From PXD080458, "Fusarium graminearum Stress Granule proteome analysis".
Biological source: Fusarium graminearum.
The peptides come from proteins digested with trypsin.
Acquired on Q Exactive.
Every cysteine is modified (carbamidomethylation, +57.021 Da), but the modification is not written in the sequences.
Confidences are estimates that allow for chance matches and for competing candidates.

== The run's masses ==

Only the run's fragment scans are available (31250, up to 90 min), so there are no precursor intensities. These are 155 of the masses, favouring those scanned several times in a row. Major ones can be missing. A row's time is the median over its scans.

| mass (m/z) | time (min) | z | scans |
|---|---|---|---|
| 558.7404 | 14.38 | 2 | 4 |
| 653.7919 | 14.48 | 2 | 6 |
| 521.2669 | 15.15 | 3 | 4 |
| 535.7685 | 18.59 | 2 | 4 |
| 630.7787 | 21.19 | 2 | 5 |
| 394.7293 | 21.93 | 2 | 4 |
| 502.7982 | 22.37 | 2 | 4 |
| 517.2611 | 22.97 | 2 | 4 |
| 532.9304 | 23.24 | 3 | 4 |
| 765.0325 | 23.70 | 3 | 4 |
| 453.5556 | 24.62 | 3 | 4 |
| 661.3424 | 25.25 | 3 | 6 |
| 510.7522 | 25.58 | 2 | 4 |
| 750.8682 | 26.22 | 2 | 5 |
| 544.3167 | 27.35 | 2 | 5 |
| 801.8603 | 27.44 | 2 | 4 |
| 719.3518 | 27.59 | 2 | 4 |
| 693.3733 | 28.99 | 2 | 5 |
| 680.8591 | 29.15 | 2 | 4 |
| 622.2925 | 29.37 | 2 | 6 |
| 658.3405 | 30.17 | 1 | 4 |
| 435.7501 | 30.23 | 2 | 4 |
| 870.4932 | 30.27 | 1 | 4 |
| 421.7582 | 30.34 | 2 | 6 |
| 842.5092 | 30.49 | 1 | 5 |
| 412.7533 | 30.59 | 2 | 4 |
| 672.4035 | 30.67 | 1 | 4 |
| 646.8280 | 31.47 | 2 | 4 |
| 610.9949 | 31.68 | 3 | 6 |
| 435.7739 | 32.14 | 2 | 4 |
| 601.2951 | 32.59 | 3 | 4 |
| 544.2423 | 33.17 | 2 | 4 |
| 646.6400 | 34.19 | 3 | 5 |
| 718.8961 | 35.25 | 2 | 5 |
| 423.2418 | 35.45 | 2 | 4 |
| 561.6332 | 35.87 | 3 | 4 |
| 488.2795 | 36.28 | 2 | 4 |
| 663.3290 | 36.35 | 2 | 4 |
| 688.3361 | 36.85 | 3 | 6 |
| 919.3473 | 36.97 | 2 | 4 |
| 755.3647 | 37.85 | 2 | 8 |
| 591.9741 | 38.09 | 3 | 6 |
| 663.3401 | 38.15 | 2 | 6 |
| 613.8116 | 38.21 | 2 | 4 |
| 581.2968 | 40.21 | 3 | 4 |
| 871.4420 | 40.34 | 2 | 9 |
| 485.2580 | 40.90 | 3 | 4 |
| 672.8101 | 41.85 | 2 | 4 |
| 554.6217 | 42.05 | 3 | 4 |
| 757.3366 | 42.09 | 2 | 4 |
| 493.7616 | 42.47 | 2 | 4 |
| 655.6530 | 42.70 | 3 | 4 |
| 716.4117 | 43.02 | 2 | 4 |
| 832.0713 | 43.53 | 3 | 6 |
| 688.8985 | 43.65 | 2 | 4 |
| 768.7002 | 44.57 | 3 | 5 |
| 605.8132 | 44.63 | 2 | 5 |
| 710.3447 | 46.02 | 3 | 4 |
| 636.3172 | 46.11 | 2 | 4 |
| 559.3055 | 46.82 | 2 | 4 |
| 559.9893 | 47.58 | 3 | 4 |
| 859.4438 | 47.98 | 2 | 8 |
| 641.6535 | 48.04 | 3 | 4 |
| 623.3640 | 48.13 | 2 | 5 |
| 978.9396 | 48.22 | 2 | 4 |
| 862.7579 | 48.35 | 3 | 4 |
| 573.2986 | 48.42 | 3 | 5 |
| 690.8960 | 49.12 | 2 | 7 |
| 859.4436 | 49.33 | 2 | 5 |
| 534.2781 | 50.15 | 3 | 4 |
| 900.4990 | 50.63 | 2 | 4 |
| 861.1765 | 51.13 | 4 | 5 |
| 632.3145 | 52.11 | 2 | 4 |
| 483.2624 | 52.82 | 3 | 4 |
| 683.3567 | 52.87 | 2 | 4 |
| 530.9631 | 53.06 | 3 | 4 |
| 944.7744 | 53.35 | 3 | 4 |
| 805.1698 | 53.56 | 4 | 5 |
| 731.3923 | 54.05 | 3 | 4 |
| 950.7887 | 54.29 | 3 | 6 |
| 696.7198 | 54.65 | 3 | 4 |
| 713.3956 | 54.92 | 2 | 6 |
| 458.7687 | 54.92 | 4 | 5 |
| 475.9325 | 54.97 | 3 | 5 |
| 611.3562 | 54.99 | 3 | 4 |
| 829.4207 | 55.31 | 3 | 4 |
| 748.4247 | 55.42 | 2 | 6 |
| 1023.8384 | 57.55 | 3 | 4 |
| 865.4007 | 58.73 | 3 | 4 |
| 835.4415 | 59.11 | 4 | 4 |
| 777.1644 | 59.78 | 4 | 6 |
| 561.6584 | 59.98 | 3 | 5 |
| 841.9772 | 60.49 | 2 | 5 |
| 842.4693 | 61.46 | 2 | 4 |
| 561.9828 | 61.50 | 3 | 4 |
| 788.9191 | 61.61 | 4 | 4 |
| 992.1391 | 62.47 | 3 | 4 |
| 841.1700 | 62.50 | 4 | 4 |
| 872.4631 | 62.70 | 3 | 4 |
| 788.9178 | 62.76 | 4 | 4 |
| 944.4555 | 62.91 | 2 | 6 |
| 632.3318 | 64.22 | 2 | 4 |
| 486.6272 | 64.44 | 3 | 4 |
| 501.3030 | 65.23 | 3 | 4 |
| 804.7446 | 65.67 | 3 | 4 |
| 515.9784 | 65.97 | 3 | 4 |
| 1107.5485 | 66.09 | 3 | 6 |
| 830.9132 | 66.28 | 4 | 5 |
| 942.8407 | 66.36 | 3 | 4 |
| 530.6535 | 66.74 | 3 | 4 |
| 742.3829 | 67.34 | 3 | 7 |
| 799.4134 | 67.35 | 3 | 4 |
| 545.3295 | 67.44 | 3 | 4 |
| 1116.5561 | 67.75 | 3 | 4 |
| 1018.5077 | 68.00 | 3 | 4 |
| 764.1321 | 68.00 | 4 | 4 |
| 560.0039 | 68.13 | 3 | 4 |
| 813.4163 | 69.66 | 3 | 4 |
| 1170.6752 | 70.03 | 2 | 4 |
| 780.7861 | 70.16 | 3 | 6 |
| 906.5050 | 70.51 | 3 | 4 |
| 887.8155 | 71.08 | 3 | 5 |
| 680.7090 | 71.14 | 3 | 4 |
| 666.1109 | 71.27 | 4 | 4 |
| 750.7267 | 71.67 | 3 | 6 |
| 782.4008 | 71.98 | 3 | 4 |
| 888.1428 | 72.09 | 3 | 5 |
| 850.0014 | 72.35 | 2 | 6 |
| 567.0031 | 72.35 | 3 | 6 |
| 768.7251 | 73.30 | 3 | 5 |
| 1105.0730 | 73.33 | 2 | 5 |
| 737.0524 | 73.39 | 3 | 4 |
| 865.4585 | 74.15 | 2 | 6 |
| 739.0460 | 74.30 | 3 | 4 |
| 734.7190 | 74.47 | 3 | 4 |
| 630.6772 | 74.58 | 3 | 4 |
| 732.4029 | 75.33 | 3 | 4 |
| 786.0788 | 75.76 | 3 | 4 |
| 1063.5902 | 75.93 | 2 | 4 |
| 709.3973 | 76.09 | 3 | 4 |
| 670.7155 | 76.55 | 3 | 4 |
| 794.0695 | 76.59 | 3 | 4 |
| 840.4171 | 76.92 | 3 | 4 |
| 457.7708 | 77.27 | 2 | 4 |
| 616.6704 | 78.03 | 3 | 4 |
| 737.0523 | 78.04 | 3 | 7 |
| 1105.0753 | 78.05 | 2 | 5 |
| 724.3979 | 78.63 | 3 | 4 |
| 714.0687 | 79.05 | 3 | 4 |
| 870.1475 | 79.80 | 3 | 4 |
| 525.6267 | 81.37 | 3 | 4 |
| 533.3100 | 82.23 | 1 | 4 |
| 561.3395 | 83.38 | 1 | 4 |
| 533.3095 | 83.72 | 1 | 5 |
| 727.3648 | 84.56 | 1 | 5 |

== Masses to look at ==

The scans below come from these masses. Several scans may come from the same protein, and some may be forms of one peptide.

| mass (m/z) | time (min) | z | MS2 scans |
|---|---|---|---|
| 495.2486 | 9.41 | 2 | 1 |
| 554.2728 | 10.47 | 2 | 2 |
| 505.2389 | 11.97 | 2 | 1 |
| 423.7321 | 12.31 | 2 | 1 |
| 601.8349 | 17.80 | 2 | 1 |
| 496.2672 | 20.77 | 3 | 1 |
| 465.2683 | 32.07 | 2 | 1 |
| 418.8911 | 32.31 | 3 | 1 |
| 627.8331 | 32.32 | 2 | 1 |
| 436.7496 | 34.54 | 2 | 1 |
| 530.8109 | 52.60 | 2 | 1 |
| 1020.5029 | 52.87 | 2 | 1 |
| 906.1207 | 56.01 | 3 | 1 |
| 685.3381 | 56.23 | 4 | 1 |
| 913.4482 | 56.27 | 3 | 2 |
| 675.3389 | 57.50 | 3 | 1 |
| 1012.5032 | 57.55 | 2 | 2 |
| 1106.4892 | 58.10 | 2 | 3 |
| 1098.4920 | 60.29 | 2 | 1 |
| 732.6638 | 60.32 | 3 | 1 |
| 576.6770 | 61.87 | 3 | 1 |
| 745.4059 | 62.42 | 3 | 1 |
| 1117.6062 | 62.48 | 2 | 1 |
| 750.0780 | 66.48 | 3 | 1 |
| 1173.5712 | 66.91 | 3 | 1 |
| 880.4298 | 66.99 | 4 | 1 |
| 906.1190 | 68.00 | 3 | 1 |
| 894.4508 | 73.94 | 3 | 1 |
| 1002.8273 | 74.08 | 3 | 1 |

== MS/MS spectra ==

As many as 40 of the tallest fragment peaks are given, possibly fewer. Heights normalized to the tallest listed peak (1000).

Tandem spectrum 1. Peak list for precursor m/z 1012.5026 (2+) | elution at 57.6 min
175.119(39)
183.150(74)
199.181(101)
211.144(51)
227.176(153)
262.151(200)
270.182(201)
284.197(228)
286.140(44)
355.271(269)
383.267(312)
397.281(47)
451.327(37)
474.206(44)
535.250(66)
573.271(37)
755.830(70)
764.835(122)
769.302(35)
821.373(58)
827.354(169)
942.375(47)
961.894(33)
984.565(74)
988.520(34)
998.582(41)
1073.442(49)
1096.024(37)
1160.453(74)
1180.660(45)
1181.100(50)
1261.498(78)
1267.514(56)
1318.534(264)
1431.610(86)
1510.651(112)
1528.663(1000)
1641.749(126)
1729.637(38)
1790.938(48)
Candidates, best first:
1. ILGVLPLGTSMDYESADSR, probability 99%
Fragment ions: y1 = 175.119 | internal LP-28 = 183.150 | a2 = 199.181 | internal LP = 211.144 | b2 = 227.176 | y2 = 262.151 | internal LGV = 270.182 | b3 = 284.197 | a4 = 355.271 | b4 = 383.267 | y5 = 535.250 | y14-18(2+) = 755.830 | y14(2+) = 764.835 | y15(2+) = 821.373 | y7 = 827.354 | y8 = 942.375 | y10 = 1160.453 | y11 = 1261.498 | y12 = 1318.534 | y13 = 1431.610 | y14-18 = 1510.651 | y14 = 1528.663 | y15 = 1641.749

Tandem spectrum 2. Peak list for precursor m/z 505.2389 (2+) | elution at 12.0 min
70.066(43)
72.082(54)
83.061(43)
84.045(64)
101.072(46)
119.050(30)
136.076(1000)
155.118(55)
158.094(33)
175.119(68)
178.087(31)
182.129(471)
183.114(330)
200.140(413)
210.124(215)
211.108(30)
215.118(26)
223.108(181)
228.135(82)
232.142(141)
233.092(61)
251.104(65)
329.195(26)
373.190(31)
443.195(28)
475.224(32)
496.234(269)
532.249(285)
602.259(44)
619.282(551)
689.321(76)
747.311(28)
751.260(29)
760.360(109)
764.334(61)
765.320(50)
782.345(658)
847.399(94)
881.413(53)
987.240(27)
Candidates, best first:
1. QVYSGNEGR, probability 99%
Fragment ions: immonium V = 72.082 | immonium E-18 = 84.045 | a1 = 101.072 | immonium Y = 136.076 | y1-17 = 158.094 | y1 = 175.119 | a2 = 200.140 | b2-18 = 210.124 | b2-17 = 211.108 | internal YS-28 = 223.108 | b2 = 228.135 | y2 = 232.142 | internal YS-18 = 233.092 | internal YS = 251.104 | b3-18 = 373.190 | y4 = 475.224 | precursor-18(2+) = 496.234 | y5 = 532.249 | y6-17 = 602.259 | y6 = 619.282 | y7-18 = 764.334 | y7-17 = 765.320 | y7 = 782.345 | y8 = 881.413

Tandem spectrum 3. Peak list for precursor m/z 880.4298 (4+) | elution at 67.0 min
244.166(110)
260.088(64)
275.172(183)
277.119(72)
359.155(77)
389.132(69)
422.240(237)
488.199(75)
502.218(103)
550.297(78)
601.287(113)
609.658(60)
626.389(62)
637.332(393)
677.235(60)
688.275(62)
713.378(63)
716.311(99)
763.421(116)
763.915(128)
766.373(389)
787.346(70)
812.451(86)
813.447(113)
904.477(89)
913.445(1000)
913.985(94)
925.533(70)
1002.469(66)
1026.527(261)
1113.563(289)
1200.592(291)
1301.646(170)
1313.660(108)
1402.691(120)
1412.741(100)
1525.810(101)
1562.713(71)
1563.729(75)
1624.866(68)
Candidates, best first:
1. VSGDEIDASKPTLVLVNSMCTTSSLFESQFGAK, probability 99%
Fragment ions: internal SGD = 260.088 | y3 = 275.172 | internal FE = 277.119 | b4 = 359.155 | internal SGDE = 389.132 | y4 = 422.240 | b5 = 488.199 | y5 = 550.297 | b6 = 601.287 | y6 = 637.332 | b7 = 716.311 | b15(2+) = 763.421 | y7 = 766.373 | b8 = 787.346 | b18-18(2+) = 904.477 | y8 = 913.445 | b10 = 1002.469 | y9 = 1026.527 | y10 = 1113.563 | b12 = 1200.592 | y12 = 1301.646 | b13 = 1313.660 | y13 = 1402.691 | b14 = 1412.741 | b15 = 1525.810 | y14 = 1562.713 | y14 M+1 = 1563.729 | b16 = 1624.866

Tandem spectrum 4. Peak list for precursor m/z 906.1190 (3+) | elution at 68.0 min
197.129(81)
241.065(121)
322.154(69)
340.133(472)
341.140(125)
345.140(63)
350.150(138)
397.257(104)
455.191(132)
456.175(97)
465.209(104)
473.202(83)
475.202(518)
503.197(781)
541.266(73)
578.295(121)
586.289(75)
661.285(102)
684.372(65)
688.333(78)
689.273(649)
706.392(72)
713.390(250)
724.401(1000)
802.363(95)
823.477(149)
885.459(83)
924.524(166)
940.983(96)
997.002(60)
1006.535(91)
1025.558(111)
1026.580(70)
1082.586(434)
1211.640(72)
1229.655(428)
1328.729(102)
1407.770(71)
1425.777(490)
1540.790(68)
Candidates, best first:
1. CPVYWLQGTADPVFGTTVPTEHIK, probability 90%
Fragment ions: internal PV = 197.129 | internal YW-28 = 322.154 | internal GTAD = 345.140 | internal YW = 350.150 | y3 = 397.257 | internal PTEH = 465.209 | internal PTEHI = 578.295 | y6-18 = 706.392 | y13(2+) = 713.390 | y6 = 724.401 | y7 = 823.477 | y17(2+) = 885.459 | y8 = 924.524 | y18-17(2+) = 940.983 | y9 = 1025.558 | y10 = 1082.586 | y11-18 = 1211.640 | y11 = 1229.655 | y12 = 1328.729 | y13-18 = 1407.770 | y13 = 1425.777 | y14 = 1540.790

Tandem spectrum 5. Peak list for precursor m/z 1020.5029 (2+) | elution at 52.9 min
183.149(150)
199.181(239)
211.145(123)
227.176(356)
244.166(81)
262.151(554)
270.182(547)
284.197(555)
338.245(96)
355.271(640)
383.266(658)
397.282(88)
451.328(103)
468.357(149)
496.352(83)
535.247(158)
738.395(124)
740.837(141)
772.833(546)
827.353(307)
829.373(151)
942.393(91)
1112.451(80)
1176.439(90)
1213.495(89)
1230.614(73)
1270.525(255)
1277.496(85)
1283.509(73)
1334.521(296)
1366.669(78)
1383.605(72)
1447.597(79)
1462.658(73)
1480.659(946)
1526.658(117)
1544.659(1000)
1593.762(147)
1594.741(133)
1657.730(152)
Compared with scan 1, this peptide measures about 16.00 Da heavier. Recurring here: that scan's b2, b3, b4, y2, y5 and y7. Moved by the same mass: scan 1's y10 to 1176.439, y11 to 1277.496, y12 to 1334.521, y13 to 1447.597, y14 to 1544.659.
Candidates, best first:
1. ILGVLPLGTSM[Oxidation]DYESADSR, probability 99%
Fragment ions: internal LP-28 = 183.149 | a2 = 199.181 | internal LP = 211.145 | b2 = 227.176 | y2 = 262.151 | internal LGV = 270.182 | b3 = 284.197 | a4 = 355.271 | b4 = 383.266 | a5 = 468.357 | b5 = 496.352 | y5 = 535.247 | y14-64(2+) = 740.837 | y14(2+) = 772.833 | y7 = 827.353 | y15(2+) = 829.373 | y10-64 = 1112.451 | y10 = 1176.439 | y11-64 = 1213.495 | y12-64 = 1270.525 | y11 = 1277.496 | y12 = 1334.521 | y13-64 = 1383.605 | y13 = 1447.597 | y14-64 = 1480.659 | y14-18 = 1526.658 | y14 = 1544.659 | y15 = 1657.730

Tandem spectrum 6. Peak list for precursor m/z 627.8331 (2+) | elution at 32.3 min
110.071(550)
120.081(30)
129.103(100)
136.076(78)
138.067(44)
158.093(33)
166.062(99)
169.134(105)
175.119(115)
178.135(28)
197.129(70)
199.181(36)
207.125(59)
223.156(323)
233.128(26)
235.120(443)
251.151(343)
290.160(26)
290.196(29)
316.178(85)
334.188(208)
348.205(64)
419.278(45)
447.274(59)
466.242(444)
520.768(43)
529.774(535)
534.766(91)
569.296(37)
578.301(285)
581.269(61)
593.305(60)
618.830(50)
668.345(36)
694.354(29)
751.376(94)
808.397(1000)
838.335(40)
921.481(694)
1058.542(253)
Candidates, best first:
1. VPHLGGIDAGYR, probability 99%
Fragment ions: immonium H = 110.071 | immonium Y = 136.076 | y1-17 = 158.093 | a2 = 169.134 | y1 = 175.119 | b2 = 197.129 | internal PH-28 = 207.125 | internal HL-28 = 223.156 | internal PH = 235.120 | internal HL = 251.151 | b3-18 = 316.178 | b3 = 334.188 | internal PHL = 348.205 | a4 = 419.278 | b4 = 447.274 | y4 = 466.242 | y10-18(2+) = 520.768 | y10(2+) = 529.774 | y11-18(2+) = 569.296 | y11(2+) = 578.301 | y5 = 581.269 | precursor-18(2+) = 618.830 | y6 = 694.354 | y7 = 751.376 | y8 = 808.397 | y9 = 921.481 | y10 = 1058.542

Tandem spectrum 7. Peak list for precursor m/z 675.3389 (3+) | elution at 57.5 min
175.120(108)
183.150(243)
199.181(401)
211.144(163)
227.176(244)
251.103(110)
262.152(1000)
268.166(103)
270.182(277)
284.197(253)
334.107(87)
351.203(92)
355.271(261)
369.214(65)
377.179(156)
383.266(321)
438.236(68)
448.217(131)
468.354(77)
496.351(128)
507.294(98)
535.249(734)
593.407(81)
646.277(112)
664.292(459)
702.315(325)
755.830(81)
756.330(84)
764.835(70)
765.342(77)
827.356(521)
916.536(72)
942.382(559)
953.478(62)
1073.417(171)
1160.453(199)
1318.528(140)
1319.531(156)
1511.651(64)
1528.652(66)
Same neutral mass as scan 1, in a different charge state and at about the same time. Shared peaks include scan 1's y2, y5, y7, y8, y10, y12, y14 and y14(2+).
Candidates, best first:
1. ILGVLPLGTSMDYESADSR, probability 99%
Fragment ions: y1 = 175.120 | internal LP-28 = 183.150 | a2 = 199.181 | internal LP = 211.144 | b2 = 227.176 | y2 = 262.152 | internal PLG = 268.166 | internal LGV = 270.182 | b3 = 284.197 | internal SMD = 334.107 | a4 = 355.271 | internal PLGT = 369.214 | y3 = 377.179 | b4 = 383.266 | y4 = 448.217 | a5 = 468.354 | b5 = 496.351 | y5 = 535.249 | b6 = 593.407 | y6-18 = 646.277 | y6 = 664.292 | y14-18(2+) = 755.830 | y14-18(2+) M+1 = 756.330 | y14(2+) = 764.835 | y14(2+) M+1 = 765.342 | y7 = 827.356 | y8 = 942.382 | y9 = 1073.417 | y10 = 1160.453 | y12 = 1318.528 | y12 M+1 = 1319.531 | y14 = 1528.652

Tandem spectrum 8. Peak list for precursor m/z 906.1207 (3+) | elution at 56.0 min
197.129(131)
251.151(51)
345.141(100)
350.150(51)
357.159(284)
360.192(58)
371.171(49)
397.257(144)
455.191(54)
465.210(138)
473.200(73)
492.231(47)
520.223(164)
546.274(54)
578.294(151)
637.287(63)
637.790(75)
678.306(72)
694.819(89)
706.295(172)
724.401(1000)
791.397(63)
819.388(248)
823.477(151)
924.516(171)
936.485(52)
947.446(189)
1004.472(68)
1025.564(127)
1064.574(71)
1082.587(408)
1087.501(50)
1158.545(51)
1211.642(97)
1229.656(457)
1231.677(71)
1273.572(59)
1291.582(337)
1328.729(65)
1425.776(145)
The same precursor as scan 4, but 12 min earlier. Recurring here: that scan's y6, y7, y8, y9, y10, y11, y12 and y13.
Candidates, best first:
1. CPVYWLQGTADPVFGTTVPTEHIK, probability 95%
Fragment ions: internal PV = 197.129 | internal HI = 251.151 | internal GTAD = 345.141 | internal YW = 350.150 | b3 = 357.159 | internal PVY = 360.192 | y3 = 397.257 | internal PTEH = 465.210 | a4 = 492.231 | b4 = 520.223 | internal PVYW = 546.274 | internal PTEHI = 578.294 | y6 = 724.401 | a6 = 791.397 | b6 = 819.388 | y7 = 823.477 | y8 = 924.516 | b7 = 947.446 | b8 = 1004.472 | y9 = 1025.564 | y10-18 = 1064.574 | y10 = 1082.587 | b9-18 = 1087.501 | b10-18 = 1158.545 | y11-18 = 1211.642 | y11 = 1229.656 | b11-18 = 1273.572 | b11 = 1291.582 | y12 = 1328.729 | y13 = 1425.776

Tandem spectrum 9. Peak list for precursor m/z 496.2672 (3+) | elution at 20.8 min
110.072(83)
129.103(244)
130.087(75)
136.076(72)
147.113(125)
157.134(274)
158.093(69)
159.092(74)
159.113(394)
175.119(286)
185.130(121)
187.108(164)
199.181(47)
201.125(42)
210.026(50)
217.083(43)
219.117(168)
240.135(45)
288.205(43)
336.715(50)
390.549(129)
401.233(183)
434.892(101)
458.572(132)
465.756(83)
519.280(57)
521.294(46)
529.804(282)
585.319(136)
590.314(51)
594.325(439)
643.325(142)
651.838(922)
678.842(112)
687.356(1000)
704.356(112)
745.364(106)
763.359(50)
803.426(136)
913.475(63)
Candidates, best first:
1. LADEKEEREVLR, probability 99%
Fragment ions: a2 = 157.134 | y1-17 = 158.093 | y1 = 175.119 | b2 = 185.130 | y2 = 288.205 | y5(2+) = 336.715 | y6(2+) = 401.233 | y10(3+) = 434.892 | y11(3+) = 458.572 | y7(2+) = 465.756 | y8-17(2+) = 521.294 | y8(2+) = 529.804 | y9-18(2+) = 585.319 | y9(2+) = 594.325 | y10-17(2+) = 643.325 | y10(2+) = 651.838 | y11-17(2+) = 678.842 | y11(2+) = 687.356 | y7-17 = 913.475

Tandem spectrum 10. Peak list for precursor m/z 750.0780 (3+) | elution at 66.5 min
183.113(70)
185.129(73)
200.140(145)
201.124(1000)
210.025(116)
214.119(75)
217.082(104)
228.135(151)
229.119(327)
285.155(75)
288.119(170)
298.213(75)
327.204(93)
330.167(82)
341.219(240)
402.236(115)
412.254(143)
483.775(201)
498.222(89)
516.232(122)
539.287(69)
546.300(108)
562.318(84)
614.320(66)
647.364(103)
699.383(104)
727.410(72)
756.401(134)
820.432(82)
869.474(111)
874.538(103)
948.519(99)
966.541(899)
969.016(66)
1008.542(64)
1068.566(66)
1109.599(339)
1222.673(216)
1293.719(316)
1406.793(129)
Candidates, best first:
1. DLTDAVNLLAIE[Methyl]PLGHGATSVK, probability 90%
Fragment ions: internal LA = 185.129 | internal NL-28 = 200.140 | a2 = 201.124 | internal VN = 214.119 | internal TD = 217.082 | internal NL = 228.135 | b2 = 229.119 | internal AVN = 285.155 | internal TDA = 288.119 | internal LLA = 298.213 | internal VNL = 327.204 | b3 = 330.167 | internal NLL = 341.219 | internal NLLA = 412.254 | y10(2+) = 483.775 | b5-18 = 498.222 | b5 = 516.232 | y11-18(2+) = 546.300 | y6 = 562.318 | y13(2+) = 647.364 | y7 = 699.383 | y8 = 756.401 | y10-18 = 948.519 | y10 = 966.541 | b10-18 = 1008.542 | y11 = 1109.599 | y12 = 1222.673 | y13 = 1293.719 | y14 = 1406.793

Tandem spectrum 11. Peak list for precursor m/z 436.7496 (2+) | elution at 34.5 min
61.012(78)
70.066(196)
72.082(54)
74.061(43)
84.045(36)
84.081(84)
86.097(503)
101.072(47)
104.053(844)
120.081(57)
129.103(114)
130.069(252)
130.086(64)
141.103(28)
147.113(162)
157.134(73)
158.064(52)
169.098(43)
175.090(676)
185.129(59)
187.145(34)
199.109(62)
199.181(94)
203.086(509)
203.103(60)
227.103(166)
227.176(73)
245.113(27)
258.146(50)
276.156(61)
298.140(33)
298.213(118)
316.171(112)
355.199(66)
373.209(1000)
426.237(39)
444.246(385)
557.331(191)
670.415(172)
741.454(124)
Candidates, best first:
1. MALLAPEK, probability 99%
Fragment ions: immonium P = 70.066 | immonium E-18 = 84.045 | immonium K-17 = 84.081 | immonium L/I = 86.097 | immonium M = 104.053 | y1-18 = 129.103 | y1-17 = 130.086 | internal AP-28 = 141.103 | y1 = 147.113 | internal AL-28 = 157.134 | internal AP = 169.098 | a2 = 175.090 | internal AL = 185.129 | internal PE-28 = 199.109 | internal LL-28 = 199.181 | b2 = 203.086 | internal PE = 227.103 | internal LL = 227.176 | y2-18 = 258.146 | y2 = 276.156 | internal APE = 298.140 | internal ALL = 298.213 | b3 = 316.171 | y3-18 = 355.199 | y3 = 373.209 | y4-18 = 426.237 | y4 = 444.246 | y5 = 557.331 | y6 = 670.415 | y7 = 741.454

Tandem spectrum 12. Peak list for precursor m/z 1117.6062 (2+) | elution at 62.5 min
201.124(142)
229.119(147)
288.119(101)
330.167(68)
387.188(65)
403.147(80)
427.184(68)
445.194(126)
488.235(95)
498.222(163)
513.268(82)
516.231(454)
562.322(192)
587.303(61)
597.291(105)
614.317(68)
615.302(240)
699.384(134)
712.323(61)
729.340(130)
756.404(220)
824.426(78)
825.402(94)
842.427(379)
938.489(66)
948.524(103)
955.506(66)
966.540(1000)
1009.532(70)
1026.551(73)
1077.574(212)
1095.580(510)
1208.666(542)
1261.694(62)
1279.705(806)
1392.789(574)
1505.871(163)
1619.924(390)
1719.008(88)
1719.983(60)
Relative to scan 10, this peptide measures about 14.01 Da lighter. Shared peaks include scan 10's b2, b3, b5, y6, y7, y8 and y10. Shifted by that mass: scan 10's y11 to 1095.580, y12 to 1208.666, y13 to 1279.705, y14 to 1392.789.
Candidates, best first:
1. DLTDAVNLLAIEPLGHGATSVK, probability 99%
Fragment ions: a2 = 201.124 | b2 = 229.119 | internal TDA = 288.119 | b3 = 330.167 | internal TDAV = 387.188 | b4-18 = 427.184 | b4 = 445.194 | a5 = 488.235 | b5-18 = 498.222 | b5 = 516.231 | y6 = 562.322 | a6 = 587.303 | b6-18 = 597.291 | b6 = 615.302 | y7 = 699.384 | b7-17 = 712.323 | b7 = 729.340 | y8 = 756.404 | b8-18 = 824.426 | b8-17 = 825.402 | b8 = 842.427 | b9-17 = 938.489 | y10-18 = 948.524 | b9 = 955.506 | y10 = 966.540 | b10-17 = 1009.532 | b10 = 1026.551 | y11-18 = 1077.574 | y11 = 1095.580 | y12 = 1208.666 | y13-18 = 1261.694 | y13 = 1279.705 | y14 = 1392.789 | y15 = 1505.871 | y16 = 1619.924

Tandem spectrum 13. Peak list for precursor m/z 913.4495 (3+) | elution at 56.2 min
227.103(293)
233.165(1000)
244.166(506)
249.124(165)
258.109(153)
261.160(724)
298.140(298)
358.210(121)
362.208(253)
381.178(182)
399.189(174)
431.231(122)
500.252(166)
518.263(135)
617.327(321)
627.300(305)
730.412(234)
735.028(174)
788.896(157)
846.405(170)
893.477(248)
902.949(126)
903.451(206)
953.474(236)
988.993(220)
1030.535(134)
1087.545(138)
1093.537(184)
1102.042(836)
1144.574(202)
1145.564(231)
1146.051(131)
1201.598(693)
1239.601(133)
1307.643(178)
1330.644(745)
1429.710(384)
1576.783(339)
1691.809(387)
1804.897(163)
Candidates, best first:
1. LFTSSPEATLDFVEGGGHYLSATNPK, probability 99%
Fragment ions: internal PE = 227.103 | a2 = 233.165 | y2 = 244.166 | internal FT = 249.124 | b2 = 261.160 | internal PEA = 298.140 | y3 = 358.210 | b3 = 362.208 | internal PEAT = 399.189 | b4-18 = 431.231 | b5-18 = 518.263 | y6 = 617.327 | internal PEATLD = 627.300 | y7 = 730.412 | y15(2+) = 788.896 | y16(2+) = 846.405 | y8 = 893.477 | y17(2+) = 902.949 | y17(2+) M+1 = 903.451 | y18(2+) = 953.474 | y19(2+) = 988.993 | y9 = 1030.535 | y21-17(2+) = 1093.537 | y21(2+) = 1102.042 | y11 = 1144.574 | y22(2+) = 1145.564 | y12 = 1201.598 | y24(2+) = 1239.601 | y13 = 1330.644 | y14 = 1429.710 | y15 = 1576.783 | y16 = 1691.809 | y17 = 1804.897

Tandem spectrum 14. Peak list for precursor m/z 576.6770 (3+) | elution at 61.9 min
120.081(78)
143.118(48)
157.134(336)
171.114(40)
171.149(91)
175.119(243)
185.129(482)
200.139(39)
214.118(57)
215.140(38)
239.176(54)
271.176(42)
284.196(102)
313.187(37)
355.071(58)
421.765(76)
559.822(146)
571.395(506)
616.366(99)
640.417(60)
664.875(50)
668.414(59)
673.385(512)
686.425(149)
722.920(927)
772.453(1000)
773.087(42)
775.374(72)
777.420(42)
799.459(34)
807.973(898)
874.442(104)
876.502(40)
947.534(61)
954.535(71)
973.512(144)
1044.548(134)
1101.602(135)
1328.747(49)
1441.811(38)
Candidates, best first:
1. IAVVNLFERDGLLLR, probability 99%
Fragment ions: immonium F = 120.081 | internal AV-28 = 143.118 | a2 = 157.134 | internal AV = 171.114 | y1 = 175.119 | b2 = 185.129 | internal VN = 214.118 | y2-17 = 271.176 | b3 = 284.196 | internal VVN = 313.187 | y7(2+) = 421.765 | y9(2+) = 559.822 | y5 = 571.395 | y10(2+) = 616.366 | y11-17(2+) = 664.875 | y6-18 = 668.414 | y11(2+) = 673.385 | y6 = 686.425 | y12(2+) = 722.920 | y13(2+) = 772.453 | y14-17(2+) = 799.459 | y14(2+) = 807.973 | y8-17 = 954.535 | y9-17 = 1101.602 | y11-17 = 1328.747

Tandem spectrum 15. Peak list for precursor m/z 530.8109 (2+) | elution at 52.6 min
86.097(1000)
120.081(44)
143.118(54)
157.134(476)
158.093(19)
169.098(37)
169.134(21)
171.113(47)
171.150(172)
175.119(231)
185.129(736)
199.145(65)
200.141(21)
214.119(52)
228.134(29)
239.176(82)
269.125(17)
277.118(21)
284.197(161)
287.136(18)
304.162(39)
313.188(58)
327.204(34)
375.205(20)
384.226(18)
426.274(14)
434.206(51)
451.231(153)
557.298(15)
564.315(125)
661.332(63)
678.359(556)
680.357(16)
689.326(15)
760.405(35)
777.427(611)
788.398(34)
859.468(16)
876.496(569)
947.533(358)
Against scan 14, the neutral mass is about 667.40 Da lighter. Recurring here: scan 14's b2, b3 and y1.
Candidates, best first:
1. IAVVNLFER, probability 99%
Fragment ions: immonium L/I = 86.097 | immonium F = 120.081 | internal AV-28 = 143.118 | a2 = 157.134 | y1-17 = 158.093 | internal AV = 171.113 | internal VV-28 = 171.150 | y1 = 175.119 | b2 = 185.129 | internal VV = 199.145 | internal NL-28 = 200.141 | internal VN = 214.119 | internal NL = 228.134 | internal FE = 277.118 | b3 = 284.197 | y2-17 = 287.136 | y2 = 304.162 | internal VVN = 313.188 | internal VNL = 327.204 | internal NLF = 375.205 | internal AVVN = 384.226 | internal VVNL = 426.274 | y3-17 = 434.206 | y3 = 451.231 | y4 = 564.315 | y5-17 = 661.332 | y5 = 678.359 | y6-17 = 760.405 | y6 = 777.427 | y7-17 = 859.468 | y7 = 876.496 | y8 = 947.533

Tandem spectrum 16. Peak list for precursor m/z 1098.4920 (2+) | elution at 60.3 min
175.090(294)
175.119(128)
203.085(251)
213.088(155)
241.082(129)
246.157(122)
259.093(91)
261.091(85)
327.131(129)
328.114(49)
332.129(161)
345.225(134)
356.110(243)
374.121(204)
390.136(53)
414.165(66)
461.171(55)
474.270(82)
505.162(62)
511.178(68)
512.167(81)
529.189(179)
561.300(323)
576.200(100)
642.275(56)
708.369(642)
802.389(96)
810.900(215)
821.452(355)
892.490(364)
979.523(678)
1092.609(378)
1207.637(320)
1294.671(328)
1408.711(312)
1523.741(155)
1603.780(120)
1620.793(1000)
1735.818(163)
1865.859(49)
Candidates, best first:
1. AMEEDPDNSDLSAIFSEVAR, probability 99%
Fragment ions: a2 = 175.090 | y1 = 175.119 | b2 = 203.085 | internal DP = 213.088 | internal EE-18 = 241.082 | y2 = 246.157 | internal EE = 259.093 | internal ME = 261.091 | internal PDN = 327.131 | internal DPD = 328.114 | b3 = 332.129 | y3 = 345.225 | internal EED-18 = 356.110 | internal EED = 374.121 | internal MEE = 390.136 | internal PDNS = 414.165 | b4 = 461.171 | y4 = 474.270 | internal MEED = 505.162 | internal PDNSD = 529.189 | y5 = 561.300 | b5 = 576.200 | internal PDNSDL = 642.275 | y6 = 708.369 | y15-17(2+) = 802.389 | y15(2+) = 810.900 | y7 = 821.452 | y8 = 892.490 | y9 = 979.523 | y10 = 1092.609 | y11 = 1207.637 | y12 = 1294.671 | y13 = 1408.711 | y14 = 1523.741 | y15 = 1620.793 | y16 = 1735.818

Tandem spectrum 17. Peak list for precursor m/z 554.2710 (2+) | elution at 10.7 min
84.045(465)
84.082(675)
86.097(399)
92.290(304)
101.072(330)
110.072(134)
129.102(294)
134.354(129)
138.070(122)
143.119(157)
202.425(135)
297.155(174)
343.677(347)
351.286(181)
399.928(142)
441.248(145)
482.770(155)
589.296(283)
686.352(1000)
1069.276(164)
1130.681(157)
Candidates, best first: no peptide assigned

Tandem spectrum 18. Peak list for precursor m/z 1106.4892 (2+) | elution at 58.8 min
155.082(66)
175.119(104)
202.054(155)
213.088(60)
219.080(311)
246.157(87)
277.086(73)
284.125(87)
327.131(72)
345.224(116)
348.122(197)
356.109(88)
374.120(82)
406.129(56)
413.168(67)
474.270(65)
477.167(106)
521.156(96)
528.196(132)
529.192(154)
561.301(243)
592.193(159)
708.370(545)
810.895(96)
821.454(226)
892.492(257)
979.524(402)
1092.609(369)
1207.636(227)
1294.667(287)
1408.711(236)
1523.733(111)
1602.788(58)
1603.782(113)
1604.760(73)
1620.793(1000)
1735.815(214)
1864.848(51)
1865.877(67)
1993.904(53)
Relative to scan 16, the neutral mass is about 15.99 Da heavier. Recurring here: scan 16's y10, y11, y12, y13, y14, y15, y15(2+) and y16. Moved by the same mass: that scan's b2 to 219.080, b3 to 348.122, b4 to 477.167, b5 to 592.193.
Candidates, best first:
1. AM[Oxidation]EEDPDNSDLSAIFSEVAR, probability 99%
Fragment ions: b2-64 = 155.082 | y1 = 175.119 | internal DP = 213.088 | b2 = 219.080 | y2 = 246.157 | internal M[Oxidation]E = 277.086 | b3-64 = 284.125 | internal PDN = 327.131 | y3 = 345.224 | b3 = 348.122 | internal EED-18 = 356.109 | internal EED = 374.120 | internal M[Oxidation]EE = 406.129 | b4-64 = 413.168 | y4 = 474.270 | b4 = 477.167 | internal M[Oxidation]EED = 521.156 | b5-64 = 528.196 | internal PDNSD = 529.192 | y5 = 561.301 | b5 = 592.193 | y6 = 708.370 | y15(2+) = 810.895 | y7 = 821.454 | y8 = 892.492 | y9 = 979.524 | y10 = 1092.609 | y11 = 1207.636 | y12 = 1294.667 | y13 = 1408.711 | y14 = 1523.733 | y15-18 = 1602.788 | y15 = 1620.793 | y16 = 1735.815 | y17 = 1864.848 | y18 = 1993.904

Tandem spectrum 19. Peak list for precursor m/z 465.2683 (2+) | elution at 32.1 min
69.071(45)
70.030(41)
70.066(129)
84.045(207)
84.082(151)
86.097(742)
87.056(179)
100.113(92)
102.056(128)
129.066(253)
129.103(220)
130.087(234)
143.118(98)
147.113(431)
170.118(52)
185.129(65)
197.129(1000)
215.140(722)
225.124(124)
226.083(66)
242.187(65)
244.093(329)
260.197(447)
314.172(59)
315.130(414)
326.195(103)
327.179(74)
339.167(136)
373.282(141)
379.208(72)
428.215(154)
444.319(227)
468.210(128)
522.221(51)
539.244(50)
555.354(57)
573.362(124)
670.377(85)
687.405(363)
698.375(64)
Candidates, best first:
1. EINEAILK, probability 99%
Fragment ions: immonium E-18 = 84.045 | immonium K-17 = 84.082 | immonium L/I = 86.097 | immonium N = 87.056 | a1 = 102.056 | y1-18 = 129.103 | y1-17 = 130.087 | y1 = 147.113 | internal AI = 185.129 | a2 = 215.140 | b2-18 = 225.124 | internal NE-18 = 226.083 | y2-18 = 242.187 | internal NE = 244.093 | y2 = 260.197 | internal EAI = 314.172 | internal NEA = 315.130 | b3-18 = 339.167 | y3 = 373.282 | internal INEA = 428.215 | y4 = 444.319 | b4-18 = 468.210 | b5-18 = 539.244 | y5-18 = 555.354 | y5 = 573.362 | y6-17 = 670.377 | y6 = 687.405

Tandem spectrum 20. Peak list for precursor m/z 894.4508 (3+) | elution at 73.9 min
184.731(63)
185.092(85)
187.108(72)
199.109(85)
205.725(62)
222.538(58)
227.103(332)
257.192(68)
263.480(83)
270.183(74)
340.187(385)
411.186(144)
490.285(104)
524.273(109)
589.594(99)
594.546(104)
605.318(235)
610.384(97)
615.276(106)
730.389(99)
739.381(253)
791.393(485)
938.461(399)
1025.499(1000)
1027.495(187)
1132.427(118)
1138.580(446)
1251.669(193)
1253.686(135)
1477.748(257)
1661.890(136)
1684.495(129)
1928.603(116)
Candidates, best first:
1. GLVSSVGFGTDPSPELLSFWDETLK, probability 90%
Fragment ions: internal PS = 185.092 | internal VS = 187.108 | internal PE-28 = 199.109 | internal PE = 227.103 | b3 = 270.183 | internal PEL = 340.187 | internal PSPE = 411.186 | y4 = 490.285 | internal PSPEL = 524.273 | y5 = 605.318 | y12-18(2+) = 730.389 | y12(2+) = 739.381 | y6 = 791.393 | y7 = 938.461 | y8 = 1025.499 | y9 = 1138.580 | y10 = 1251.669 | y12 = 1477.748

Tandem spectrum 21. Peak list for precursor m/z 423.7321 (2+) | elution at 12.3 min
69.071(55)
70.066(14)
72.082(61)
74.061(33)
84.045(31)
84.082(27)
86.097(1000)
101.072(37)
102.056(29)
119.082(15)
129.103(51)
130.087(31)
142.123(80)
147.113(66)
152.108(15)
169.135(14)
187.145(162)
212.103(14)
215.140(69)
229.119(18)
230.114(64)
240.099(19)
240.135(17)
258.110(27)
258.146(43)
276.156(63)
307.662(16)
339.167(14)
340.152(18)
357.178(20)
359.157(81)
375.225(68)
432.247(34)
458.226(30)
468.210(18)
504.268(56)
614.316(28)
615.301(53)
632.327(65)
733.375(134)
Candidates, best first:
1. ITQEVEK, probability 99%
Fragment ions: immonium V = 72.082 | immonium T = 74.061 | immonium E-18 = 84.045 | immonium K-17 = 84.082 | immonium L/I = 86.097 | immonium Q = 101.072 | immonium E = 102.056 | y1-18 = 129.103 | y1-17 = 130.087 | y1 = 147.113 | a2 = 187.145 | internal TQ-18 = 212.103 | b2 = 215.140 | internal EV = 229.119 | internal TQ = 230.114 | internal QE-18 = 240.099 | internal QE = 258.110 | y2-18 = 258.146 | y2 = 276.156 | y5-18(2+) = 307.662 | internal QEV-18 = 339.167 | internal QEV = 357.178 | internal TQE = 359.157 | y3 = 375.225 | internal TQEV = 458.226 | y4 = 504.268 | y5-18 = 614.316 | y5-17 = 615.301 | y5 = 632.327 | y6 = 733.375

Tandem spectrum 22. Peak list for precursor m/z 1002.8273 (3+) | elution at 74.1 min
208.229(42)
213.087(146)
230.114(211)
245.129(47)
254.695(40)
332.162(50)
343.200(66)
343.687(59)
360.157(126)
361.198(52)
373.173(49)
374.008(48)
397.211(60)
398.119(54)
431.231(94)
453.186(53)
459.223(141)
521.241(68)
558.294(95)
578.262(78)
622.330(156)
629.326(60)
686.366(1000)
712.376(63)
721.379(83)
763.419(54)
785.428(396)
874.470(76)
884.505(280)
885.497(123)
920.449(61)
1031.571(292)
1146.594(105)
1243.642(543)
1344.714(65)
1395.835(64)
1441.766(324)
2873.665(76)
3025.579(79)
Candidates, best first:
1. TQLGPFFESWSSPTPTPDFVVPEVWR, probability 90%
Fragment ions: b2-17 = 213.087 | b2 = 230.114 | internal PF = 245.129 | b3 = 343.200 | y5(2+) = 343.687 | internal PDF = 360.157 | y2 = 361.198 | internal SSPT = 373.173 | internal PTPT = 397.211 | internal PDFV = 459.223 | internal PFFE = 521.241 | internal PDFVV = 558.294 | y10(2+) = 622.330 | y5 = 686.366 | y12-18(2+) = 712.376 | y12(2+) = 721.379 | y6 = 785.428 | y7 = 884.505 | b8 = 920.449 | y8 = 1031.571 | y9 = 1146.594 | y10 = 1243.642 | y11 = 1344.714 | y12 = 1441.766

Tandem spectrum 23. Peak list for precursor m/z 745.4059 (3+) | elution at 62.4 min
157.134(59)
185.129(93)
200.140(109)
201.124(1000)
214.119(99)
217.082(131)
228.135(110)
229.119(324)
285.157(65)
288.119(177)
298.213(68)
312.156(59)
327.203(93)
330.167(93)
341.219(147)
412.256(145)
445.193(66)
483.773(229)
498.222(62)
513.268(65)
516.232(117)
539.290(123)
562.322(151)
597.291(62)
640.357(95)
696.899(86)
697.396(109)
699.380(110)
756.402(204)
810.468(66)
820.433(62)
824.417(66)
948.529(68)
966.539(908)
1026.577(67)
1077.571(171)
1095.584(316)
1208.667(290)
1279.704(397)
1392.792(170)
The same neutral mass as scan 12, in a different charge state and at about the same time. Recurring here: scan 12's y6, y7, y8, y10, y11, y12, y13 and y14.
Candidates, best first:
1. DLTDAVNLLAIEPLGHGATSVK, probability 99%
Fragment ions: internal LA-28 = 157.134 | internal LA = 185.129 | internal NL-28 = 200.140 | a2 = 201.124 | internal VN = 214.119 | internal TD = 217.082 | internal NL = 228.135 | b2 = 229.119 | internal AVN = 285.157 | internal TDA = 288.119 | internal LLA = 298.213 | b3-18 = 312.156 | internal VNL = 327.203 | b3 = 330.167 | internal NLL = 341.219 | internal NLLA = 412.256 | b4 = 445.193 | y10(2+) = 483.773 | b5-18 = 498.222 | b5 = 516.232 | y11-18(2+) = 539.290 | y6 = 562.322 | b6-18 = 597.291 | y13(2+) = 640.357 | y14(2+) = 696.899 | y14(2+) M+1 = 697.396 | y7 = 699.380 | y8 = 756.402 | y16(2+) = 810.468 | b8-18 = 824.417 | y10-18 = 948.529 | y10 = 966.539 | y11-18 = 1077.571 | y11 = 1095.584 | y12 = 1208.667 | y13 = 1279.704 | y14 = 1392.792

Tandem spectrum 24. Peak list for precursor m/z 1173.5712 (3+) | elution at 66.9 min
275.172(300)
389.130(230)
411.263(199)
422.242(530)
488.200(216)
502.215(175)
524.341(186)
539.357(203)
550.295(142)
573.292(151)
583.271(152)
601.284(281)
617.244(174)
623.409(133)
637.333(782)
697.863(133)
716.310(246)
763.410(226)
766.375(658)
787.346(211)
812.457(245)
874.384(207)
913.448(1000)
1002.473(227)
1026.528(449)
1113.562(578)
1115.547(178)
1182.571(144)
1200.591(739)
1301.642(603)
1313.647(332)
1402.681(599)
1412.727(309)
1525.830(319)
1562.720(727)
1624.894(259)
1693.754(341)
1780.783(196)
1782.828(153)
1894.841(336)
The same neutral mass as scan 3, at another charge and at about the same time. The peaks in common include that scan's y6, y7, y8, y9, y10, y12, y13 and y14.
Candidates, best first:
1. VSGDEIDASKPTLVLVNSMCTTSSLFESQFGAK, probability 99%
Fragment ions: y3 = 275.172 | internal SGDE = 389.130 | internal PTLV = 411.263 | y4 = 422.242 | b5 = 488.200 | y5 = 550.295 | a6 = 573.292 | b6-18 = 583.271 | b6 = 601.284 | y6 = 637.333 | b14-18(2+) = 697.863 | b7 = 716.310 | b15(2+) = 763.410 | y7 = 766.375 | b8 = 787.346 | b9 = 874.384 | y8 = 913.448 | b10 = 1002.473 | y9 = 1026.528 | y10 = 1113.562 | b12-18 = 1182.571 | b12 = 1200.591 | y12 = 1301.642 | b13 = 1313.647 | y13 = 1402.681 | b14 = 1412.727 | b15 = 1525.830 | y14 = 1562.720 | b16 = 1624.894 | y15 = 1693.754 | y16 = 1780.783 | y17 = 1894.841

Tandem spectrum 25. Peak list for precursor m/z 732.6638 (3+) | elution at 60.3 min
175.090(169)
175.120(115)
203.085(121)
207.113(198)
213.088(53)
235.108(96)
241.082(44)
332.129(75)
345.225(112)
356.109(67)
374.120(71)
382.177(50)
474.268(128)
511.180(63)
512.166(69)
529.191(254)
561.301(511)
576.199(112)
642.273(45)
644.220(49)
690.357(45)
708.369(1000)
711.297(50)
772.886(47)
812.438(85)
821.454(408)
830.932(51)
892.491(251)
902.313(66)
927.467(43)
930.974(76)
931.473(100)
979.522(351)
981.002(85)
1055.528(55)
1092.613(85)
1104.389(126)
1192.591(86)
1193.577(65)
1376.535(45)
The same neutral mass as scan 16, in a different charge state and at about the same time. The peaks in common include scan 16's y3, y4, y5, y6, y7, y8, y9 and y10.
Candidates, best first:
1. AMEEDPDNSDLSAIFSEVAR, probability 99%
Fragment ions: a2 = 175.090 | y1 = 175.120 | b2 = 203.085 | internal DP = 213.088 | b3 = 332.129 | y3 = 345.225 | internal EED-18 = 356.109 | internal EED = 374.120 | y4 = 474.268 | internal PDNSD = 529.191 | y5 = 561.301 | b5 = 576.199 | internal PDNSDL = 642.273 | y6-18 = 690.357 | y6 = 708.369 | y7 = 821.454 | y8 = 892.491 | b8 = 902.313 | y9 = 979.522 | y10 = 1092.613 | b10 = 1104.389
Looks chimeric with: SFFAEGDLVVAEVQQLHQDGAASLHTR (4+), giving b2 = 235.108 | b3 = 382.177 | y8 = 812.438 | y9 = 927.467 | y10 = 1055.528 | y11 = 1192.591

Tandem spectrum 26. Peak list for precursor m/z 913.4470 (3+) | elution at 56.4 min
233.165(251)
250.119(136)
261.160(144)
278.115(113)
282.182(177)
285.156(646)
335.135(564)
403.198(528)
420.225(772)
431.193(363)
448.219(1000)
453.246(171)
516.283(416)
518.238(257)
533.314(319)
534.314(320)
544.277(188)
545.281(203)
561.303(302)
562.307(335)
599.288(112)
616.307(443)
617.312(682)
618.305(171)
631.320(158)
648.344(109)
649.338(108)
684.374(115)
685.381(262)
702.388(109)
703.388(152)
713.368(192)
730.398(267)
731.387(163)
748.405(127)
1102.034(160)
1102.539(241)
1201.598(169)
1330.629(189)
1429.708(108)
The same precursor as scan 13 and at about the same time. The peaks in common include that scan's b2, y7, y12, y13, y14 and y21(2+).
Candidates, best first:
1. LFTSSPEATLDFVEGGGHYLSATNPK, probability 90%
Fragment ions: a2 = 233.165 | b2 = 261.160 | y10(2+) = 544.277 | y7 = 730.398 | y21(2+) = 1102.034 | y21(2+) M+1 = 1102.539 | y12 = 1201.598 | y13 = 1330.629 | y14 = 1429.708

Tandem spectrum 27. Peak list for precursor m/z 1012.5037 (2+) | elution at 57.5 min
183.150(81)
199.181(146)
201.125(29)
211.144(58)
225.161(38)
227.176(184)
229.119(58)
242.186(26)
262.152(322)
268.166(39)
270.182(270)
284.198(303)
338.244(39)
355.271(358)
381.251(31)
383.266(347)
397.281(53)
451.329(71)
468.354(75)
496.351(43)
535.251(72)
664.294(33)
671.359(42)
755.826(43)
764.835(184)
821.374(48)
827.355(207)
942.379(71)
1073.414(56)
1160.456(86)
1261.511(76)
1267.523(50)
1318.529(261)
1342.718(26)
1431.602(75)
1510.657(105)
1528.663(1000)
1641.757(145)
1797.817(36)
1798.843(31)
Same neutral mass as scan 7, at another charge and at about the same time. The peaks in common include that scan's y6, y7, y8, y9, y10, y12, y14 and y14(2+).
Candidates, best first:
1. ILGVLPLGTSMDYESADSR, probability 99%
Fragment ions: internal LP-28 = 183.150 | a2 = 199.181 | internal LP = 211.144 | b2 = 227.176 | y2 = 262.152 | internal PLG = 268.166 | internal LGV = 270.182 | b3 = 284.198 | a4 = 355.271 | internal LPLG = 381.251 | b4 = 383.266 | a5 = 468.354 | b5 = 496.351 | y5 = 535.251 | y6 = 664.294 | y14-18(2+) = 755.826 | y14(2+) = 764.835 | y15(2+) = 821.374 | y7 = 827.355 | y8 = 942.379 | y9 = 1073.414 | y10 = 1160.456 | y11 = 1261.511 | y12 = 1318.529 | b13-18 = 1342.718 | y13 = 1431.602 | y14-18 = 1510.657 | y14 = 1528.663 | y15 = 1641.757 | y17 = 1797.817

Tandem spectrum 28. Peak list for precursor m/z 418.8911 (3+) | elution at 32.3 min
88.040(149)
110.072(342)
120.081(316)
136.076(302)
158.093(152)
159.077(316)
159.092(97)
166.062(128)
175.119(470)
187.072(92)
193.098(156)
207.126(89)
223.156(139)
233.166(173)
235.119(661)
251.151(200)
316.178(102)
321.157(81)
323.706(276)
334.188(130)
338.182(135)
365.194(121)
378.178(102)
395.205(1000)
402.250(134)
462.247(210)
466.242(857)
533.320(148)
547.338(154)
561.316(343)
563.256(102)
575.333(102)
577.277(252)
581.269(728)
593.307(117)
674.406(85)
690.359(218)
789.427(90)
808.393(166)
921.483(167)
Same neutral mass as scan 6, at another charge and at about the same time. The peaks in common include scan 6's b3, y1, y4, y5, y8 and y9.
Candidates, best first:
1. VPHLGGIDAGYR, probability 99%
Fragment ions: immonium D = 88.040 | immonium H = 110.072 | immonium Y = 136.076 | y1-17 = 158.093 | internal DA-28 = 159.077 | y1 = 175.119 | internal DA = 187.072 | internal PH-28 = 207.126 | internal HL-28 = 223.156 | internal PH = 235.119 | internal HL = 251.151 | b3-18 = 316.178 | y2-17 = 321.157 | b3 = 334.188 | y2 = 338.182 | internal HLGG = 365.194 | y3-17 = 378.178 | y3 = 395.205 | internal PHLGG = 462.247 | y4 = 466.242 | a6 = 533.320 | b6 = 561.316 | y5-18 = 563.256 | internal PHLGGI = 575.333 | y5 = 581.269 | b7 = 674.406 | b8 = 789.427 | y8 = 808.393 | y9 = 921.483

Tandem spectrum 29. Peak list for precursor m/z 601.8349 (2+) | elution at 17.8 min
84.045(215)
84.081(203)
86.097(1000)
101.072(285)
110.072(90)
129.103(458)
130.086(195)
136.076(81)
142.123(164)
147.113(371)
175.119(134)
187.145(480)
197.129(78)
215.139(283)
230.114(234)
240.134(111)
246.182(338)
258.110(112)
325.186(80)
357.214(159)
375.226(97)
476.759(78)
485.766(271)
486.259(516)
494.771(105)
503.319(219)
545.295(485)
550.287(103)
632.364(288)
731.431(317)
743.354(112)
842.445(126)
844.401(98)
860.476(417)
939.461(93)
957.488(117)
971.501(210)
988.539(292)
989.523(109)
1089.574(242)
Compared with scan 21, the neutral mass is about 356.21 Da heavier. Recurring here: scan 21's b2 and y1. Moved by the same mass: scan 21's y2 to 632.364 (y5 here), y3 to 731.431 (y6 here), y4 to 860.476 (y7 here), y5 to 988.539 (y8 here), y6 to 1089.574 (y9 here).
Candidates, best first:
1. ITQEVEKEVK, probability 99%
Fragment ions: immonium E-18 = 84.045 | immonium K-17 = 84.081 | immonium L/I = 86.097 | immonium Q = 101.072 | y1-18 = 129.103 | y1-17 = 130.086 | y1 = 147.113 | a2 = 187.145 | b2-18 = 197.129 | b2 = 215.139 | internal TQ = 230.114 | y2 = 246.182 | internal QE = 258.110 | b3-18 = 325.186 | y3-18 = 357.214 | y3 = 375.226 | y8-18(2+) = 485.766 | y8-17(2+) = 486.259 | y8(2+) = 494.771 | y4 = 503.319 | y9(2+) = 545.295 | y5 = 632.364 | y6 = 731.431 | y7 = 860.476 | b8 = 957.488 | y8-17 = 971.501 | y8 = 988.539 | y9 = 1089.574

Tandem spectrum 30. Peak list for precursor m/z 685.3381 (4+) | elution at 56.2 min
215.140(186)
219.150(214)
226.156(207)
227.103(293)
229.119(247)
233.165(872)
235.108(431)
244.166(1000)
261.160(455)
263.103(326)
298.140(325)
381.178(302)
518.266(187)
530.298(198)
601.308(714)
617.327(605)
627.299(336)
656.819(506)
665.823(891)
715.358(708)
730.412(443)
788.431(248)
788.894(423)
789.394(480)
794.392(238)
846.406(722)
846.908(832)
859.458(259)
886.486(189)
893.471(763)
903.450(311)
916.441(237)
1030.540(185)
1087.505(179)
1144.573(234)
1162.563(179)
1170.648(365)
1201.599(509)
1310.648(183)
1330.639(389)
The same neutral mass as scan 13, at another charge and at about the same time. Recurring here: that scan's y7, y8, y9, y11, y12, y13, y15(2+) and y16(2+).
Candidates, best first:
1. LFTSSPEATLDFVEGGGHYLSATNPK, probability 99%
Fragment ions: internal TL = 215.140 | y2-18 = 226.156 | internal PE = 227.103 | internal LD = 229.119 | a2 = 233.165 | internal DF-28 = 235.108 | y2 = 244.166 | b2 = 261.160 | internal DF = 263.103 | internal PEA = 298.140 | b5-18 = 518.266 | y5 = 530.298 | y12(2+) = 601.308 | y6 = 617.327 | internal PEATLD = 627.299 | y13-18(2+) = 656.819 | y13(2+) = 665.823 | y14(2+) = 715.358 | y7 = 730.412 | y15(2+) = 788.894 | y15(2+) M+1 = 789.394 | y16(2+) = 846.406 | y16(2+) M+1 = 846.908 | y8 = 893.471 | b9-18 = 916.441 | y9 = 1030.540 | y11 = 1144.573 | b11 = 1162.563 | y12 = 1201.599 | y13 = 1330.639

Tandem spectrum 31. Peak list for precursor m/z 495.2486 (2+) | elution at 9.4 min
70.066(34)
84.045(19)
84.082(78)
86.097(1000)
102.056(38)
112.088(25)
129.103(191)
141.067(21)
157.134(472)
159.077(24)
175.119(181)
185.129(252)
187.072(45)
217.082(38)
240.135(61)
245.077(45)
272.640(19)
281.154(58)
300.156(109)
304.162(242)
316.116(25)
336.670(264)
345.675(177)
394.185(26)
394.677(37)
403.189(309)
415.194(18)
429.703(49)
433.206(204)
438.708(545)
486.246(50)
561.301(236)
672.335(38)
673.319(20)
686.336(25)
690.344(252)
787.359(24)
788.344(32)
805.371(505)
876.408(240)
Against scan 9, this peptide measures about 497.30 Da lighter. The peaks in common include that scan's b2 and y1. Shifted by that mass, divided by the ion's charge: that scan's y8(2+) to 281.154 (y4(2+) here), y9(2+) to 345.675 (y5(2+) here), y10(2+) to 403.189 (y6(2+) here), y11(2+) to 438.708 (y7(2+) here).
Candidates, best first:
1. LADEKEER, probability 99%
Fragment ions: immonium E-18 = 84.045 | immonium K-17 = 84.082 | immonium L/I = 86.097 | immonium E = 102.056 | immonium R-17 = 112.088 | a2 = 157.134 | internal AD-28 = 159.077 | y1 = 175.119 | b2 = 185.129 | internal AD = 187.072 | internal DE-28 = 217.082 | internal DE = 245.077 | y4-17(2+) = 272.640 | y4(2+) = 281.154 | b3 = 300.156 | y2 = 304.162 | internal ADE = 316.116 | y5-18(2+) = 336.670 | y5(2+) = 345.675 | y6-18(2+) = 394.185 | y6-17(2+) = 394.677 | y6(2+) = 403.189 | y3-18 = 415.194 | y7-18(2+) = 429.703 | y3 = 433.206 | y7(2+) = 438.708 | precursor-18(2+) = 486.246 | y4 = 561.301 | y5-18 = 672.335 | y5-17 = 673.319 | b6 = 686.336 | y5 = 690.344 | y6-18 = 787.359 | y6-17 = 788.344 | y6 = 805.371 | y7 = 876.408

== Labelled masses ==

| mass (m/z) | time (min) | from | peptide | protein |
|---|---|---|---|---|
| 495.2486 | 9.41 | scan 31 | LADEKEER | calcium/calmodulin-dependent protein kinase (A0A4E9EI19) |
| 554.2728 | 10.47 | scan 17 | unassigned | - |
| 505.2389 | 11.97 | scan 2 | QVYSGNEGR | AB hydrolase-1 domain-containing protein (A0A2H3HI74) |
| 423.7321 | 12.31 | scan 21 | ITQEVEK | calcium/calmodulin-dependent protein kinase (A0A4E9EI19) |
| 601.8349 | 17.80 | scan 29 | ITQEVEKEVK | calcium/calmodulin-dependent protein kinase (A0A4E9EI19) |
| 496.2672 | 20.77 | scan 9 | LADEKEEREVLR | calcium/calmodulin-dependent protein kinase (A0A4E9EI19) |
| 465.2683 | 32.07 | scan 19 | EINEAILK | AB hydrolase-1 domain-containing protein (A0A2H3HI74) |
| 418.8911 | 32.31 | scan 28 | VPHLGGIDAGYR | AB hydrolase-1 domain-containing protein (A0A2H3HI74) |
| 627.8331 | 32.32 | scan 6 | VPHLGGIDAGYR | AB hydrolase-1 domain-containing protein (A0A2H3HI74) |
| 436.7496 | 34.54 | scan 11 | MALLAPEK | AB hydrolase-1 domain-containing protein (A0A2H3HI74) |
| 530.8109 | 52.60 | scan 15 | IAVVNLFER | AB hydrolase-1 domain-containing protein (A0A2H3HI74) |
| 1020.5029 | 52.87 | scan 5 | ILGVLPLGTSM[Oxidation]DYESADSR | AB hydrolase-1 domain-containing protein (A0A2H3HI74) |
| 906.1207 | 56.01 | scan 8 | CPVYWLQGTADPVFGTTVPTEHIK | AB hydrolase-1 domain-containing protein (A0A2H3HI74) |
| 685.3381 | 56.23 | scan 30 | LFTSSPEATLDFVEGGGHYLSATNPK | AB hydrolase-1 domain-containing protein (A0A2H3HI74) |
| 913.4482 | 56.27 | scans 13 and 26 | LFTSSPEATLDFVEGGGHYLSATNPK | AB hydrolase-1 domain-containing protein (A0A2H3HI74) |
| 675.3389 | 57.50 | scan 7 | ILGVLPLGTSMDYESADSR | AB hydrolase-1 domain-containing protein (A0A2H3HI74) |
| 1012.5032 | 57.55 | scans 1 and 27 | ILGVLPLGTSMDYESADSR | AB hydrolase-1 domain-containing protein (A0A2H3HI74) |
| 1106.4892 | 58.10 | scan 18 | AM[Oxidation]EEDPDNSDLSAIFSEVAR | calcium/calmodulin-dependent protein kinase (A0A4E9EI19) |
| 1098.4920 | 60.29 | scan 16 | AMEEDPDNSDLSAIFSEVAR | calcium/calmodulin-dependent protein kinase (A0A4E9EI19) |
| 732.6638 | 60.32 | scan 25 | AMEEDPDNSDLSAIFSEVAR | calcium/calmodulin-dependent protein kinase (A0A4E9EI19) |
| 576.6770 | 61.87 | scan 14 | IAVVNLFERDGLLLR | AB hydrolase-1 domain-containing protein (A0A2H3HI74) |
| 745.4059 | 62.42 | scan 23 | DLTDAVNLLAIEPLGHGATSVK | AB hydrolase-1 domain-containing protein (A0A2H3HI74) |
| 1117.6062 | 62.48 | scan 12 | DLTDAVNLLAIEPLGHGATSVK | AB hydrolase-1 domain-containing protein (A0A2H3HI74) |
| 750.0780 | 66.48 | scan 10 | DLTDAVNLLAIE[Methyl]PLGHGATSVK | AB hydrolase-1 domain-containing protein (A0A2H3HI74) |
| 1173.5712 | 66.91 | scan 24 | VSGDEIDASKPTLVLVNSMCTTSSLFESQFGAK | AB hydrolase-1 domain-containing protein (A0A2H3HI74) |
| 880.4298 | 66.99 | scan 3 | VSGDEIDASKPTLVLVNSMCTTSSLFESQFGAK | AB hydrolase-1 domain-containing protein (A0A2H3HI74) |
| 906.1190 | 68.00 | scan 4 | CPVYWLQGTADPVFGTTVPTEHIK | AB hydrolase-1 domain-containing protein (A0A2H3HI74) |
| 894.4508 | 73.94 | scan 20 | GLVSSVGFGTDPSPELLSFWDETLK | AB hydrolase-1 domain-containing protein (A0A2H3HI74) |
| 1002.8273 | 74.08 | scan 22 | TQLGPFFESWSSPTPTPDFVVPEVWR | AB hydrolase-1 domain-containing protein (A0A2H3HI74) |

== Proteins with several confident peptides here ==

- Scans 1, 2, 3, 4, 5, 6, 7, 8, 10, 11, 12, 13, 14, 15, 19, 20, 22, 23, 24, 26, 27, 28 and 30: 13 peptides of AB hydrolase-1 domain-containing protein (FUG_LOCUS89299, A0A2H3HI74, Gibberella zeae). These scans cover residues 9-75, 115-141, 150-209, 214-228 and 234-291 of its 297 residues.
- Scans 9, 16, 18, 21, 25, 29 and 31: 5 peptides of calcium/calmodulin-dependent protein kinase (FUG_LOCUS477335, A0A4E9EI19, Gibberella zeae). These scans cover residues 319-338 and 341-362 of its 368 residues.